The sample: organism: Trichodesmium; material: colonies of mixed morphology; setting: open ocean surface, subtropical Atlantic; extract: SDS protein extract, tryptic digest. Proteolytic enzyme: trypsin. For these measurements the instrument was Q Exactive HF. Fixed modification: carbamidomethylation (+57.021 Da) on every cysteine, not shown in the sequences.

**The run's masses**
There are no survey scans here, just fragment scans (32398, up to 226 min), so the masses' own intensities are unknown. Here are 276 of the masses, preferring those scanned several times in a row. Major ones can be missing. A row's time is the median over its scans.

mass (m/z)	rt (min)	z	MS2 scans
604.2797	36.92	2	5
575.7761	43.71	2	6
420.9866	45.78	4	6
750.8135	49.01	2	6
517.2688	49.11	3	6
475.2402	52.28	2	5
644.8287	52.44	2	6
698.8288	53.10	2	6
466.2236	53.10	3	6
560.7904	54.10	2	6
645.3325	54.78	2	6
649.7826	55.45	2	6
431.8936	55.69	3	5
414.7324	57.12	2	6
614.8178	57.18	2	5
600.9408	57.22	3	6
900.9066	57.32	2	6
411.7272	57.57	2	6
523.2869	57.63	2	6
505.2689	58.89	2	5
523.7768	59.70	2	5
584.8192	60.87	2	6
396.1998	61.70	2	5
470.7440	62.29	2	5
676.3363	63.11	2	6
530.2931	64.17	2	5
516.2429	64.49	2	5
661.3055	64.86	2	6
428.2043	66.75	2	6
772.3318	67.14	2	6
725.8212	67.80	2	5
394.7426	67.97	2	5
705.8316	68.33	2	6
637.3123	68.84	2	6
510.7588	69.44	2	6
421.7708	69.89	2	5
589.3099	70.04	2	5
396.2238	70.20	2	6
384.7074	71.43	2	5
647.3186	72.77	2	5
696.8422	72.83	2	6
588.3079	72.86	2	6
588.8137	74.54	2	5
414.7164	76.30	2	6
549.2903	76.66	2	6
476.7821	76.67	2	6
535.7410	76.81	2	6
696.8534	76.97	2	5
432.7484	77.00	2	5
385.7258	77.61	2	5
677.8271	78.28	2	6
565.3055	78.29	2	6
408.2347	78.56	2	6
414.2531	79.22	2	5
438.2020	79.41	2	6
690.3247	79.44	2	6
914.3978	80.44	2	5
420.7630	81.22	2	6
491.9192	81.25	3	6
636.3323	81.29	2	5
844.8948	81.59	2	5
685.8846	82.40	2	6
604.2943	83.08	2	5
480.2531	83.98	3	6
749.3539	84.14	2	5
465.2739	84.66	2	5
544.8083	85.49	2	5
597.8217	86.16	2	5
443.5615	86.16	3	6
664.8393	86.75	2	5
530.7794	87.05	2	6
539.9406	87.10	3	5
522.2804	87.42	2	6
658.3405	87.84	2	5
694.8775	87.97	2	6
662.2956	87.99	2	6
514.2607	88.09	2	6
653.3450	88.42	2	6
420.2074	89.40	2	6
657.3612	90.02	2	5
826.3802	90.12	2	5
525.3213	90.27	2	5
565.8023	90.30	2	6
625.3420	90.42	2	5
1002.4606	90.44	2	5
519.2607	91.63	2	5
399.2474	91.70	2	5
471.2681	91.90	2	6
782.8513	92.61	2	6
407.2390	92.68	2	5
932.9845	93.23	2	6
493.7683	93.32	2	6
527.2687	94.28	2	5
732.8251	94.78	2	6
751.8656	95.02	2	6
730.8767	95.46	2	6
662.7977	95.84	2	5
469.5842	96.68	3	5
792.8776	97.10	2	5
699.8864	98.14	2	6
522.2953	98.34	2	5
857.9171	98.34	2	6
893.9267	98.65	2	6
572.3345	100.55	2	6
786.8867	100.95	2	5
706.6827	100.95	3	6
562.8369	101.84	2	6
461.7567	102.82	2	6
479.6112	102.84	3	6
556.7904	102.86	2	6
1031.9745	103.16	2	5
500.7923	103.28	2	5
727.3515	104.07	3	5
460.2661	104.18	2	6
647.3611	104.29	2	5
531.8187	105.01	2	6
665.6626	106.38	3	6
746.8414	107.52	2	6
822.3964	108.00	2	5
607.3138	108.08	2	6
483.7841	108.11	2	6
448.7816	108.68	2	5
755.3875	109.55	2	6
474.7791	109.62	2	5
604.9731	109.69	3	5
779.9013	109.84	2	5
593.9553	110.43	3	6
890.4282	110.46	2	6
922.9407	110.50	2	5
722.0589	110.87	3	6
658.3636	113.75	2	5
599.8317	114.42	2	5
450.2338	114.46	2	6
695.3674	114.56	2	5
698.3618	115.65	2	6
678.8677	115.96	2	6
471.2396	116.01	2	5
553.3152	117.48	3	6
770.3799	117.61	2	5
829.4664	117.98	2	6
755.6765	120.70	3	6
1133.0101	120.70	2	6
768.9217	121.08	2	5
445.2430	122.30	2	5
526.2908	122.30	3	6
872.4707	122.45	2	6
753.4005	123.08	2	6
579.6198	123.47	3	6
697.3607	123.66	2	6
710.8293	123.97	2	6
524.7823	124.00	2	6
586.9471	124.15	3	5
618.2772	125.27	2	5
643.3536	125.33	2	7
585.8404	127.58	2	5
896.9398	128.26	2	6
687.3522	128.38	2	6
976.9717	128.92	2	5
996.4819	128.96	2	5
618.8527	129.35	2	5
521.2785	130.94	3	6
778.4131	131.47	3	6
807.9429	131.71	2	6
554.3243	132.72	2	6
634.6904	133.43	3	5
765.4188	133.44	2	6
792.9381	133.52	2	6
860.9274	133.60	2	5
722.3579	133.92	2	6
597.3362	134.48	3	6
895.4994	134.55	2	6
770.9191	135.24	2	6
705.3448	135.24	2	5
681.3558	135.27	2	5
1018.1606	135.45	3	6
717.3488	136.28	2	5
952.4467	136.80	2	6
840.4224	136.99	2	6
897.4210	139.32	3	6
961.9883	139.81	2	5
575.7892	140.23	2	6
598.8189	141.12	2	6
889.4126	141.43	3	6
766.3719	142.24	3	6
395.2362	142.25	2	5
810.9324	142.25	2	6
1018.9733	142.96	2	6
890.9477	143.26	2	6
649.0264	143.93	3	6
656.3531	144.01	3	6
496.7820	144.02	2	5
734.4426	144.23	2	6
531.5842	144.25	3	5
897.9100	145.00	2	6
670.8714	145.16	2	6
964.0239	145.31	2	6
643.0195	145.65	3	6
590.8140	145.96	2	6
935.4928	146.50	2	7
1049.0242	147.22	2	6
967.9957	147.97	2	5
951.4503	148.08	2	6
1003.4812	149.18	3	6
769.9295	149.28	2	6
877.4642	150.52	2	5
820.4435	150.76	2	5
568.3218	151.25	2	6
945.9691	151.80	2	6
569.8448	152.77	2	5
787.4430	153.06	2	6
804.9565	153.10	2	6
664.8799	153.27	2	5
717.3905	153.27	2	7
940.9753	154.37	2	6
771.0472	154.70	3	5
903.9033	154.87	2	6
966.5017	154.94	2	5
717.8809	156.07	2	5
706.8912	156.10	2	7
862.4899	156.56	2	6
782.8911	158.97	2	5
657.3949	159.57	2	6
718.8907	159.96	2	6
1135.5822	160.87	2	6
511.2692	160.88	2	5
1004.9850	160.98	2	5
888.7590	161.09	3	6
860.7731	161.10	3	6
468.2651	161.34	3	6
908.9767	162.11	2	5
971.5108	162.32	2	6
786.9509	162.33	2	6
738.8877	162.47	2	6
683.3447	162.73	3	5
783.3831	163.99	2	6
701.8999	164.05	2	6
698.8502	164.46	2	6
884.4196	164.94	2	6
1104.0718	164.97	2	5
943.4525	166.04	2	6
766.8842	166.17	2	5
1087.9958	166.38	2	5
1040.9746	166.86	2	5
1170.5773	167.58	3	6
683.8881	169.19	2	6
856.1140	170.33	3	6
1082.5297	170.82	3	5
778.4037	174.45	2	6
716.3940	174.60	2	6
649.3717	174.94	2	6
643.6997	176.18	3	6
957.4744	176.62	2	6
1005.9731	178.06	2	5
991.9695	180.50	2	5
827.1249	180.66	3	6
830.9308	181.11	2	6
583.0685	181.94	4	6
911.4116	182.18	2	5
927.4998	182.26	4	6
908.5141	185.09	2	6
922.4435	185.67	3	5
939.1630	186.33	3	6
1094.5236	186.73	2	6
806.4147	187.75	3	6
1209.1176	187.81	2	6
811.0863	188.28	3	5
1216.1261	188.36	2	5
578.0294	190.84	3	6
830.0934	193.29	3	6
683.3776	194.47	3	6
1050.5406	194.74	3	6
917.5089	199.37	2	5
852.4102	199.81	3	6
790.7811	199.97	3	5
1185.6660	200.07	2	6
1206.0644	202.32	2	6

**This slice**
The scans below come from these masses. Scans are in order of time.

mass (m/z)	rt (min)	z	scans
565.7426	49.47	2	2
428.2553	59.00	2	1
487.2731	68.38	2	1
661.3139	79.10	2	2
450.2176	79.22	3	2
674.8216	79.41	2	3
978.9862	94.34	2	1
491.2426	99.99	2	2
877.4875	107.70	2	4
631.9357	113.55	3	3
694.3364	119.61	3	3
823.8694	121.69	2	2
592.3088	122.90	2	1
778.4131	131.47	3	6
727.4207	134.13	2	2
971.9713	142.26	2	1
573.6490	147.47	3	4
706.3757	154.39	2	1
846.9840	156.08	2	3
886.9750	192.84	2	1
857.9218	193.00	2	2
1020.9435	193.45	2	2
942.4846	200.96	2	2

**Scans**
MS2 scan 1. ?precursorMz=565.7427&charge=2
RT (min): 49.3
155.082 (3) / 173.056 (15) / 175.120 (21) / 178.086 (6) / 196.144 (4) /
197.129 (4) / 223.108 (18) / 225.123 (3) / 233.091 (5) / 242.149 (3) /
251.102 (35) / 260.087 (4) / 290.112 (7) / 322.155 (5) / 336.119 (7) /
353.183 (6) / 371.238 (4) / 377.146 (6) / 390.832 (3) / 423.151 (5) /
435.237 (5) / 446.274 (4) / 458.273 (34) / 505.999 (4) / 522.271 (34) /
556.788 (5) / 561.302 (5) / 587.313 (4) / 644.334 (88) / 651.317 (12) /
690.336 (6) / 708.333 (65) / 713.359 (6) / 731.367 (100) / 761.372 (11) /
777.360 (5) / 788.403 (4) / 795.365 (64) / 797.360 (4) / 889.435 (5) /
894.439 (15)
Match: GDYSGESLM(+15.99)R (confidence 99%)
Assignments: 175.120 y1 +R | 322.155 y2 +M(+15.99) | 435.237 y3 +L | 522.271 y4 +S | 651.317 y5 +E | 708.333 y6 +G | 795.365 y7 +S | 173.056 b2 +GD | 336.119 b3 +Y | 423.151 b4 +S | 371.238 y3-CH4SO | 458.273 y4-CH4SO | 587.313 y5-CH4SO | 644.334 y6-CH4SO | 690.336 y6-H2O | 731.367 y7-CH4SO | 777.360 y7-H2O

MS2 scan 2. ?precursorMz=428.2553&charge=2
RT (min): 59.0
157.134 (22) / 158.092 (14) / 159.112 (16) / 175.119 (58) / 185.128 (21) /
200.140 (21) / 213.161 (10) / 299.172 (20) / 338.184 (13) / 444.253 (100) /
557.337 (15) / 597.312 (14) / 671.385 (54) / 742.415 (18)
Match: LANLPATR (confidence 99%)
Assignments: 175.119 y1 +R | 444.253 y4 +PAT | 557.337 y5 +L | 671.385 y6 +N | 742.415 y7 +A | 185.128 b2 +LA | 299.172 b3 +N | 158.092 y1-NH3 | 157.134 a2

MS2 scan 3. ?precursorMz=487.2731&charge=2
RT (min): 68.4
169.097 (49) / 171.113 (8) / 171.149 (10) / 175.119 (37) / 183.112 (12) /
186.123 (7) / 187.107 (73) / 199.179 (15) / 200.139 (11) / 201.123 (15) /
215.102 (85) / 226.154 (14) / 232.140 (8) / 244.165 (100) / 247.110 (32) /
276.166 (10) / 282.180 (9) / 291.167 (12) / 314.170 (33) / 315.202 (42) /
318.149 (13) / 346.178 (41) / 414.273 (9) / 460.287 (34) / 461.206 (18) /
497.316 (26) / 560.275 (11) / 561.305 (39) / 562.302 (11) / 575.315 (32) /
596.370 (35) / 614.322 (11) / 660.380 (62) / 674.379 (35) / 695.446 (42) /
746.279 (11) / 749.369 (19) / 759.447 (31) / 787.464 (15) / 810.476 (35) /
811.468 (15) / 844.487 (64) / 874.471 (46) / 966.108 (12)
Match: VDVVM(+15.99)VAPK (confidence 99%)
Assignments: 244.165 y2 +PK | 315.202 y3 +A | 414.273 y4 +V | 561.305 y5 +M(+15.99) | 660.380 y6 +V | 759.447 y7 +V | 874.471 y8 +D | 215.102 b2 +VD | 314.170 b3 +V | 560.275 b5 +VM(+15.99) | 226.154 y2-H2O | 695.446 y7-CH4SO | 810.476 y8-CH4SO | 187.107 a2 | 169.097 internal AP | 171.113 internal VA | 247.110 internal VM(+15.99) | 318.149 internal M(+15.99)VA | 346.178 internal VVM(+15.99) | 461.206 internal DVVM(+15.99)

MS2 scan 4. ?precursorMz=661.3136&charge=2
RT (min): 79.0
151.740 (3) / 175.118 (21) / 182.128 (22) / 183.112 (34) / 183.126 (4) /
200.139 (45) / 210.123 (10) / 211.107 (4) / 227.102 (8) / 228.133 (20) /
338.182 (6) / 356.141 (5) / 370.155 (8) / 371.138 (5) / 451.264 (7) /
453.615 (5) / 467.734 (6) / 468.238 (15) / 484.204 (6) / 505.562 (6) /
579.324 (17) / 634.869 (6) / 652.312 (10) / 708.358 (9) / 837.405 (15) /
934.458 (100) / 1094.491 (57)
Match: QVCPEEQIYR (confidence 99%)
Assignments: 175.118 y1 +R | 338.182 y2 +Y | 451.264 y3 +I | 579.324 y4 +Q | 708.358 y5 +E | 837.405 y6 +E | 934.458 y7 +P | 467.734 y7++ | 1094.491 y8 +C | 228.133 b2 +QV | 210.123 b2-H2O | 211.107 b2-NH3 | 370.155 b3-H2O | 371.138 b3-NH3 | 200.139 a2 | 652.312 prec-H2O++ | 227.102 internal PE | 356.141 internal PEE | 484.204 internal PEEQ

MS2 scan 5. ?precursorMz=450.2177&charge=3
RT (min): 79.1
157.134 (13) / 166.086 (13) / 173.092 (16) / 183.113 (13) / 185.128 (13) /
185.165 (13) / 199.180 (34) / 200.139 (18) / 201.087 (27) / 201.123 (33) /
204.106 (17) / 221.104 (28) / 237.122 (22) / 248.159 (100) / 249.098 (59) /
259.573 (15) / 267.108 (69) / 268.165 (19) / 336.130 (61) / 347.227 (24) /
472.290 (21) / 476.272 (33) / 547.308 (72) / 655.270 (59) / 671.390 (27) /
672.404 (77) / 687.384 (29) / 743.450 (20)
Match: EHSVSDFAEVTK (confidence 99%)
Assignments: 248.159 y2 +TK | 347.227 y3 +V | 476.272 y4 +E | 547.308 y5 +A | 267.108 b2 +EH | 655.270 b6 | 249.098 b2-H2O | 336.130 b3-H2O | 173.092 internal AE-CO | 183.113 internal VT-H2O | 201.087 internal AE | 201.123 internal VT

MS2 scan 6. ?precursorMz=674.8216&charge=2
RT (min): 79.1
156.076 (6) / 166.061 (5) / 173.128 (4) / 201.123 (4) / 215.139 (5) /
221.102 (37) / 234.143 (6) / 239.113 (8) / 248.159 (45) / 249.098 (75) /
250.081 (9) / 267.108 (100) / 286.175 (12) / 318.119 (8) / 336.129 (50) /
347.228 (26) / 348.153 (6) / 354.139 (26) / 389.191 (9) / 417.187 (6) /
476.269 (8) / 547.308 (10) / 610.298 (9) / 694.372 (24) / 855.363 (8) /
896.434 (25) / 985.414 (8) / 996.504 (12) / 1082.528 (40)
Same neutral mass as scan 5, in a different charge state and at about the same time. Recurring here: scan 5's b2, y2, y3, y4 and y5.
Match: EHSVSDFAEVTK (confidence 99%)
Assignments: 248.159 y2 +TK | 347.228 y3 +V | 476.269 y4 +E | 547.308 y5 +A | 694.372 y6 +F | 896.434 y8 +SD | 1082.528 y10 +SV | 610.298 y11++ +H | 267.108 b2 +EH | 354.139 b3 +S | 249.098 b2-H2O | 336.129 b3-H2O | 855.363 b8-H2O | 239.113 a2 | 173.128 internal VT-CO | 201.123 internal VT | 348.153 internal FAE

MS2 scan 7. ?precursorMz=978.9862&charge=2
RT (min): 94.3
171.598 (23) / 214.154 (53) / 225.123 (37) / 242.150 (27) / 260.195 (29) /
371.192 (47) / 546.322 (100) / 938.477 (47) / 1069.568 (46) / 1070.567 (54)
Match: QLEQEM(+15.99)LSGHIEGQTLK (confidence 90%)
Assignments: 260.195 y2 +LK | 546.322 y5 +GQT | 1069.568 y10 | 242.150 b2 +QL | 371.192 b3 +E | 225.123 b2-NH3 | 214.154 a2 | 1070.567 y10 iso1

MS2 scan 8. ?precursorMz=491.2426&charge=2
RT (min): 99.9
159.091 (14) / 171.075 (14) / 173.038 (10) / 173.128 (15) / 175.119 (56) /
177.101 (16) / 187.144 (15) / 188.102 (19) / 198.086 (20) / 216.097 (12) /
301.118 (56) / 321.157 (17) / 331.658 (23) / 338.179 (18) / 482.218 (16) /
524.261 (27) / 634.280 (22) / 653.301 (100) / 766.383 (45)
Match: NTIEWYR (confidence 99%)
Assignments: 175.119 y1 +R | 338.179 y2 +Y | 524.261 y3 +W | 653.301 y4 +E | 766.383 y5 +I | 216.097 b2 +NT | 321.157 y2-NH3 | 198.086 b2-H2O | 188.102 a2 | 159.091 imm. W

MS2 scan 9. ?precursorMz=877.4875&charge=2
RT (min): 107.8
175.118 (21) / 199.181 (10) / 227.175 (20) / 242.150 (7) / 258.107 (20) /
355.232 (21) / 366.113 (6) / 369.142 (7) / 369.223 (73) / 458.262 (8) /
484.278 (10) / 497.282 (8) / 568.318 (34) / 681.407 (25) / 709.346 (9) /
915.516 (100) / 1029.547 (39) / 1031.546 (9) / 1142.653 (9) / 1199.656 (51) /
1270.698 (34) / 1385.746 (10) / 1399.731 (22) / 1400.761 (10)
Match: unknown

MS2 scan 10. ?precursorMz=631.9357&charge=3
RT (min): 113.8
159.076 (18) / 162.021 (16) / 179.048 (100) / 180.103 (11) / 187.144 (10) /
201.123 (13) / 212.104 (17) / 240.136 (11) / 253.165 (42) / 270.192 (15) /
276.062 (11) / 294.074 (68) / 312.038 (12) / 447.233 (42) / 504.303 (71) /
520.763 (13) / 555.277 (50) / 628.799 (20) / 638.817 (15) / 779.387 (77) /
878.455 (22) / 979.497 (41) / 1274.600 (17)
Match: LRPHPYEFSM(+15.99)YYDC (confidence 99%)
Assignments: 179.048 y1 +C | 294.074 y2 +D | 270.192 b2 +LR | 504.303 b4 +PH | 447.233 b7++ +PYE | 520.763 b8++ +F | 1274.600 b10 +SM(+15.99) | 276.062 y2-H2O | 253.165 b2-NH3 | 555.277 b9-H2O++ | 628.799 b10-H2O++

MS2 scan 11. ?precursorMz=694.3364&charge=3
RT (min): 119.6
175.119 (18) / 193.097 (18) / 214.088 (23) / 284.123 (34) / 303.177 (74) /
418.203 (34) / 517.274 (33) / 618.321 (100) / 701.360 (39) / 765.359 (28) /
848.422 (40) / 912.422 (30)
Match: IKSEGANSPADVFM(+15.99)TVDAGR (confidence 90%)
Assignments: 175.119 y1 +R | 303.177 y3 +AG | 418.203 y4 +D | 517.274 y5 +V | 618.321 y6 +T | 765.359 y7 +M(+15.99) | 912.422 y8 +F | 701.360 y7-CH4SO | 848.422 y8-CH4SO | 284.123 internal PAD

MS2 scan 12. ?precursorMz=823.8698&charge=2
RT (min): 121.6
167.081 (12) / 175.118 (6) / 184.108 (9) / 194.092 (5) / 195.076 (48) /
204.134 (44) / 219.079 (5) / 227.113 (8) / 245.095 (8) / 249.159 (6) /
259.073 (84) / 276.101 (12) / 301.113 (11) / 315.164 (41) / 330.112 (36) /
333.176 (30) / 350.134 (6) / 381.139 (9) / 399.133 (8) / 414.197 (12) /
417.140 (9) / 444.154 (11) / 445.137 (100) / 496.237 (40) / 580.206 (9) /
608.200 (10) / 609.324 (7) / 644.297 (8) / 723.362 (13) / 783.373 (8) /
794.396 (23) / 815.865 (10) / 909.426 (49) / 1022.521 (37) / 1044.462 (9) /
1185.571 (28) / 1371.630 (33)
Match: QM(+15.99)ADYLDANLYEGK (confidence 99%)
Assignments: 204.134 y2 +GK | 333.176 y3 +E | 496.237 y4 +Y | 609.324 y5 +L | 723.362 y6 +N | 794.396 y7 +A | 909.426 y8 +D | 1022.521 y9 +L | 1185.571 y10 +Y | 1371.630 y12 +AD | 276.101 b2 +QM(+15.99) | 315.164 y3-H2O | 259.073 b2-NH3 | 330.112 b3-NH3 | 444.154 b4-H2O | 445.137 b4-NH3 | 608.200 b5-NH3 | 219.079 internal M(+15.99)A | 301.113 internal DAN | 350.134 internal ADY | 414.197 internal LDAN

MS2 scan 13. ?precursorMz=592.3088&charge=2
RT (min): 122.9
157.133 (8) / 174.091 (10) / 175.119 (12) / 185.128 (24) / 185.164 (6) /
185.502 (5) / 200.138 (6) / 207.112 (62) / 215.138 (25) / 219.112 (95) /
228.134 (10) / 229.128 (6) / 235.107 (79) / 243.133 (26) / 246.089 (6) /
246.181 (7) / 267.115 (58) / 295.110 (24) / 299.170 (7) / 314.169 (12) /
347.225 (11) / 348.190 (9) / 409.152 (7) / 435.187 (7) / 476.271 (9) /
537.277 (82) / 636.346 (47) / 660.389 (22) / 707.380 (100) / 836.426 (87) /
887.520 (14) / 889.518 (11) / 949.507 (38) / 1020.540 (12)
Match: YAIEAVGSFAR (confidence 99%)
Assignments: 175.119 y1 +R | 537.277 y5 | 636.346 y6 +V | 707.380 y7 +A | 836.426 y8 +E | 949.507 y9 +I | 1020.540 y10 +A | 235.107 b2 +YA | 348.190 b3 +I | 229.128 y2-NH3 | 207.112 a2 | 157.133 internal AI-CO | 185.128 internal AI | 215.138 internal IE-CO | 219.112 internal FA | 228.134 internal AVG | 243.133 internal IE | 314.169 internal AIE

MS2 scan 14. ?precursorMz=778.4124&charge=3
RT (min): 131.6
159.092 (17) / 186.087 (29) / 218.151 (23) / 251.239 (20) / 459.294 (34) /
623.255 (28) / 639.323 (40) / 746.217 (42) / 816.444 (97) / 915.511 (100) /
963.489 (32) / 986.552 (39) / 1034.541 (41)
Match: IM(+15.99)IHQPLGGAQGQAVDIEIQAK (confidence 90%)
Assignments: 218.151 y2 +AK | 459.294 y4 +IQ | 816.444 y7 +DIE | 915.511 y8 +V | 986.552 y9 +A | 639.323 b5 | 963.489 b9 | 1034.541 b10 +A | 186.087 internal QG

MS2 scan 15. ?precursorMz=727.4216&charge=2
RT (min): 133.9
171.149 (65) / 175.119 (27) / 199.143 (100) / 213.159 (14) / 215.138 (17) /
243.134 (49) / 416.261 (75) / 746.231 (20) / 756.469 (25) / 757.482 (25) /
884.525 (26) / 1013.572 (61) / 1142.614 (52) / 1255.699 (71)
Match: unidentified

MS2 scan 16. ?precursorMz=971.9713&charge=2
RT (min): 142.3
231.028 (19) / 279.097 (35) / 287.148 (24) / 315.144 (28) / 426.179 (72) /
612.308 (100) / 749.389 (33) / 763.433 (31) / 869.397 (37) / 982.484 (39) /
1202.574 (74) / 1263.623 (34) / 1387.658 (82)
Match: QWQINAGYLAGEPENPR (confidence 90%)
Assignments: 612.308 y5 | 869.397 y8 +AGE | 982.484 y9 +L | 1387.658 y13 | 315.144 b2 +QW | 1202.574 b11 | 426.179 b3-NH3 | 287.148 a2

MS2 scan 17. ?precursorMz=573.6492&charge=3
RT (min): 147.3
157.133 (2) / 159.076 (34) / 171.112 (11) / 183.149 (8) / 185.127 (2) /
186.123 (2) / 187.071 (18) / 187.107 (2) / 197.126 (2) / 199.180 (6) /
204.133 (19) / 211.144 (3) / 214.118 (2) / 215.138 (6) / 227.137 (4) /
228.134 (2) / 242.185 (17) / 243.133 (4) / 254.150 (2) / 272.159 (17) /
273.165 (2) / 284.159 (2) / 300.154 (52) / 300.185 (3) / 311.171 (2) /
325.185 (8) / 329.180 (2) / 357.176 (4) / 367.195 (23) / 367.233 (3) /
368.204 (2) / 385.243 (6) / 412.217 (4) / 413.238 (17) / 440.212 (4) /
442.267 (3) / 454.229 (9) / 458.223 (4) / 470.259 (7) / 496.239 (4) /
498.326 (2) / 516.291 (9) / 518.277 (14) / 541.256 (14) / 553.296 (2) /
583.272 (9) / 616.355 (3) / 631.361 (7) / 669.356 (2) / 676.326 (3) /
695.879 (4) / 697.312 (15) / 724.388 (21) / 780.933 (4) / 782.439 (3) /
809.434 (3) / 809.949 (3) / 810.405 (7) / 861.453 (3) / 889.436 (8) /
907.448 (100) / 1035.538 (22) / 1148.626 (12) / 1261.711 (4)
Match: no reliable match

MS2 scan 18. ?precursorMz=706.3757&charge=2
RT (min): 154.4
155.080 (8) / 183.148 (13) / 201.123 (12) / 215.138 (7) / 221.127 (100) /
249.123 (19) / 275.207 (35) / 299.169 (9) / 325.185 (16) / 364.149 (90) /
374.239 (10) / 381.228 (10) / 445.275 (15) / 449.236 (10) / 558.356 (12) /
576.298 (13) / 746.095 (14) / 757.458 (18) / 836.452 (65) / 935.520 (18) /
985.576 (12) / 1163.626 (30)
Match: TFDLVFIDADKK (confidence 99%)
Assignments: 275.207 y2 +KK | 935.520 y8 | 1163.626 y10 +DL | 249.123 b2 +TF | 364.149 b3 +D | 576.298 b5 +LV | 836.452 b7 +FI | 221.127 a2

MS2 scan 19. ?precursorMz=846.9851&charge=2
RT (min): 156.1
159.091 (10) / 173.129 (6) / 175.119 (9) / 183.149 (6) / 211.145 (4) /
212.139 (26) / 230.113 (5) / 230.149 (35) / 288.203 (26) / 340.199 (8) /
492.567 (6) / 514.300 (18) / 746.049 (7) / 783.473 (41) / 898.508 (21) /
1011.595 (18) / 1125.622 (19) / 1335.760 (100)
Match: GATKPINLDGVVPE(+14.02)LR (confidence 20%); else GATKPINLD(+14.02)GVVPELR (confidence 5%); else another sequence or form (confidence 75%)
Assignments (first sequence): 175.119 y1 +R | 288.203 y2 +L | 783.473 y7 | 1125.622 y10 +NLD | 1335.760 y12 +PI | 230.113 b3 +GAT | 340.199 b4-H2O | 183.149 internal PI-CO | 211.145 internal PI | 212.139 internal TK-H2O | 230.149 internal TK

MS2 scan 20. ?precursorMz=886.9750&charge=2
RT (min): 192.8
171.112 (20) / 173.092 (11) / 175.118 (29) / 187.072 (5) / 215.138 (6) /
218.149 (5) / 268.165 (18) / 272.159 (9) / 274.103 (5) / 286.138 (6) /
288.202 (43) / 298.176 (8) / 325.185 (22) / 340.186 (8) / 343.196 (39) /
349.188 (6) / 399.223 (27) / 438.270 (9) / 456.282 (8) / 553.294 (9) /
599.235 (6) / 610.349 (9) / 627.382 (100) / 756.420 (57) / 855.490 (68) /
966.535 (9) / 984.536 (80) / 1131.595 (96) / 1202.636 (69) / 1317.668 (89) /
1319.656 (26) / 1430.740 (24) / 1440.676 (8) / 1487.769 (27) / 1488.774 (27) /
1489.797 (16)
Match: ATLGLDAFEVEPLELR (confidence 99%)
Assignments: 175.118 y1 +R | 288.202 y2 +L | 627.382 y5 +PLE | 756.420 y6 +E | 855.490 y7 +V | 984.536 y8 +E | 1131.595 y9 +F | 1202.636 y10 +A | 1317.668 y11 +D | 1430.740 y12 +L | 1487.769 y13 +G | 173.092 b2 +AT | 343.196 b4 +LG | 456.282 b5 +L | 610.349 y5-NH3 | 966.535 y8-H2O | 268.165 b3-H2O | 325.185 b4-H2O | 438.270 b5-H2O | 553.294 b6-H2O | 171.112 internal LG | 187.072 internal DA | 215.138 internal TL | 272.159 internal TLG | 286.138 internal GLD | 340.186 internal EPL | 399.223 internal LGLD | 1488.774 y13 iso1

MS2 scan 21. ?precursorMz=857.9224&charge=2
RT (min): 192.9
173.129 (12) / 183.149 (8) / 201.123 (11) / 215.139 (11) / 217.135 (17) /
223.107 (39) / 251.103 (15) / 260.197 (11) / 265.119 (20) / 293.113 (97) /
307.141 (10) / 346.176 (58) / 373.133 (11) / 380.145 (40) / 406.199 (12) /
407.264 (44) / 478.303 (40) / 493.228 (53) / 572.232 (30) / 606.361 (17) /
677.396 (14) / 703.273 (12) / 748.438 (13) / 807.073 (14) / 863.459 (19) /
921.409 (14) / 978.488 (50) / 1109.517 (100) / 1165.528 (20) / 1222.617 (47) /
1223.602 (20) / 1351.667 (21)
Match: LSYEIMDDAAQAFLK (confidence 99%)
Assignments: 260.197 y2 +LK | 407.264 y3 +F | 478.303 y4 +A | 606.361 y5 +Q | 677.396 y6 +A | 748.438 y7 +A | 863.459 y8 +D | 978.488 y9 +D | 1109.517 y10 +M | 1222.617 y11 +I | 1351.667 y12 +E | 201.123 b2 +LS | 493.228 b4 +YE | 346.176 b3-H2O | 173.129 a2 | 223.107 internal SY-CO | 251.103 internal SY | 265.119 internal YE-CO | 293.113 internal YE | 373.133 internal DDAA | 380.145 internal SYE | 406.199 internal YEI

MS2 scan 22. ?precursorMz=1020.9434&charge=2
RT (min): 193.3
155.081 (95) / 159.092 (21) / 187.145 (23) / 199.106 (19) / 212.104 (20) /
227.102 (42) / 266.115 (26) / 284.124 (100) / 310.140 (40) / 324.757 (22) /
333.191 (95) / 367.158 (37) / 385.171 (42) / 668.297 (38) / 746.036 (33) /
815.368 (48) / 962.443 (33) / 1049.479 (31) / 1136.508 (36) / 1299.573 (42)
Match: GPETLEDYSSFFGYDWK (confidence 99%)
Assignments: 333.191 y2 +WK | 668.297 y5 +GYD | 815.368 y6 +F | 962.443 y7 +F | 1049.479 y8 +S | 1136.508 y9 +S | 1299.573 y10 +Y | 155.081 b2 +GP | 284.124 b3 +E | 385.171 b4 +T | 266.115 b3-H2O | 367.158 b4-H2O | 199.106 internal PE-CO | 227.102 internal PE | 159.092 imm. W

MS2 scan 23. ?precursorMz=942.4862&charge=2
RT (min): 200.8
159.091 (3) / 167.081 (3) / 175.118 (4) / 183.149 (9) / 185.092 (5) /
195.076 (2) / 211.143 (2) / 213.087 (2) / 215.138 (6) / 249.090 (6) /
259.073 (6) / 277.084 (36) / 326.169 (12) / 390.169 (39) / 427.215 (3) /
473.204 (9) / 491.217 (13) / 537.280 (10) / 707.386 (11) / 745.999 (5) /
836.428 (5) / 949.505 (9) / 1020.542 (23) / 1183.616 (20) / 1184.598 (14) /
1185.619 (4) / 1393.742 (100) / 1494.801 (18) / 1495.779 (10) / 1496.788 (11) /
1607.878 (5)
Compared with scan 13, this peptide measures about 700.35 Da heavier. Recurring here: scan 13's y1, y5, y7, y8, y9 and y10.
Match: M(+15.99)ELTPIYAIEAVGSFAR (confidence 99%)
Assignments: 175.118 y1 +R | 537.280 y5 | 707.386 y7 +AV | 836.428 y8 +E | 949.505 y9 +I | 1020.542 y10 +A | 1183.616 y11 +Y | 1393.742 y13 +PI | 1494.801 y14 +T | 1607.878 y15 +L | 277.084 b2 +M(+15.99)E | 390.169 b3 +L | 491.217 b4 +T | 213.087 b2-CH4SO | 259.073 b2-H2O | 326.169 b3-CH4SO | 427.215 b4-CH4SO | 473.204 b4-H2O | 249.090 a2 | 183.149 internal PI-CO | 211.143 internal PI | 215.138 internal LT

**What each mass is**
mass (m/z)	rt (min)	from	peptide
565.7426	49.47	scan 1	GDYSGESLM(+15.99)R
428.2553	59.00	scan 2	LANLPATR
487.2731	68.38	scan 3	VDVVM(+15.99)VAPK
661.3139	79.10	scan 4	QVCPEEQIYR
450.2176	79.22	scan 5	EHSVSDFAEVTK
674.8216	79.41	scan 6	EHSVSDFAEVTK
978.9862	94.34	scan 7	QLEQEM(+15.99)LSGHIEGQTLK
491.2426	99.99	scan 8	NTIEWYR
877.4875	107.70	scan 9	unknown
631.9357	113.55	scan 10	LRPHPYEFSM(+15.99)YYDC
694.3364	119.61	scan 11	IKSEGANSPADVFM(+15.99)TVDAGR
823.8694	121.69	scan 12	QM(+15.99)ADYLDANLYEGK
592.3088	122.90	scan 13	YAIEAVGSFAR
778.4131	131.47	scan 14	IM(+15.99)IHQPLGGAQGQAVDIEIQAK
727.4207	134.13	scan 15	unknown
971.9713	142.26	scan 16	QWQINAGYLAGEPENPR
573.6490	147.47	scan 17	unknown
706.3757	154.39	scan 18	TFDLVFIDADKK
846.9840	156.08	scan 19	GATKPINLDGVVPE(+14.02)LR (only a guess)
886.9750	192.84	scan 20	ATLGLDAFEVEPLELR
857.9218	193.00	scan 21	LSYEIMDDAAQAFLK
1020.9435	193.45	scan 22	GPETLEDYSSFFGYDWK
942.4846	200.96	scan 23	M(+15.99)ELTPIYAIEAVGSFAR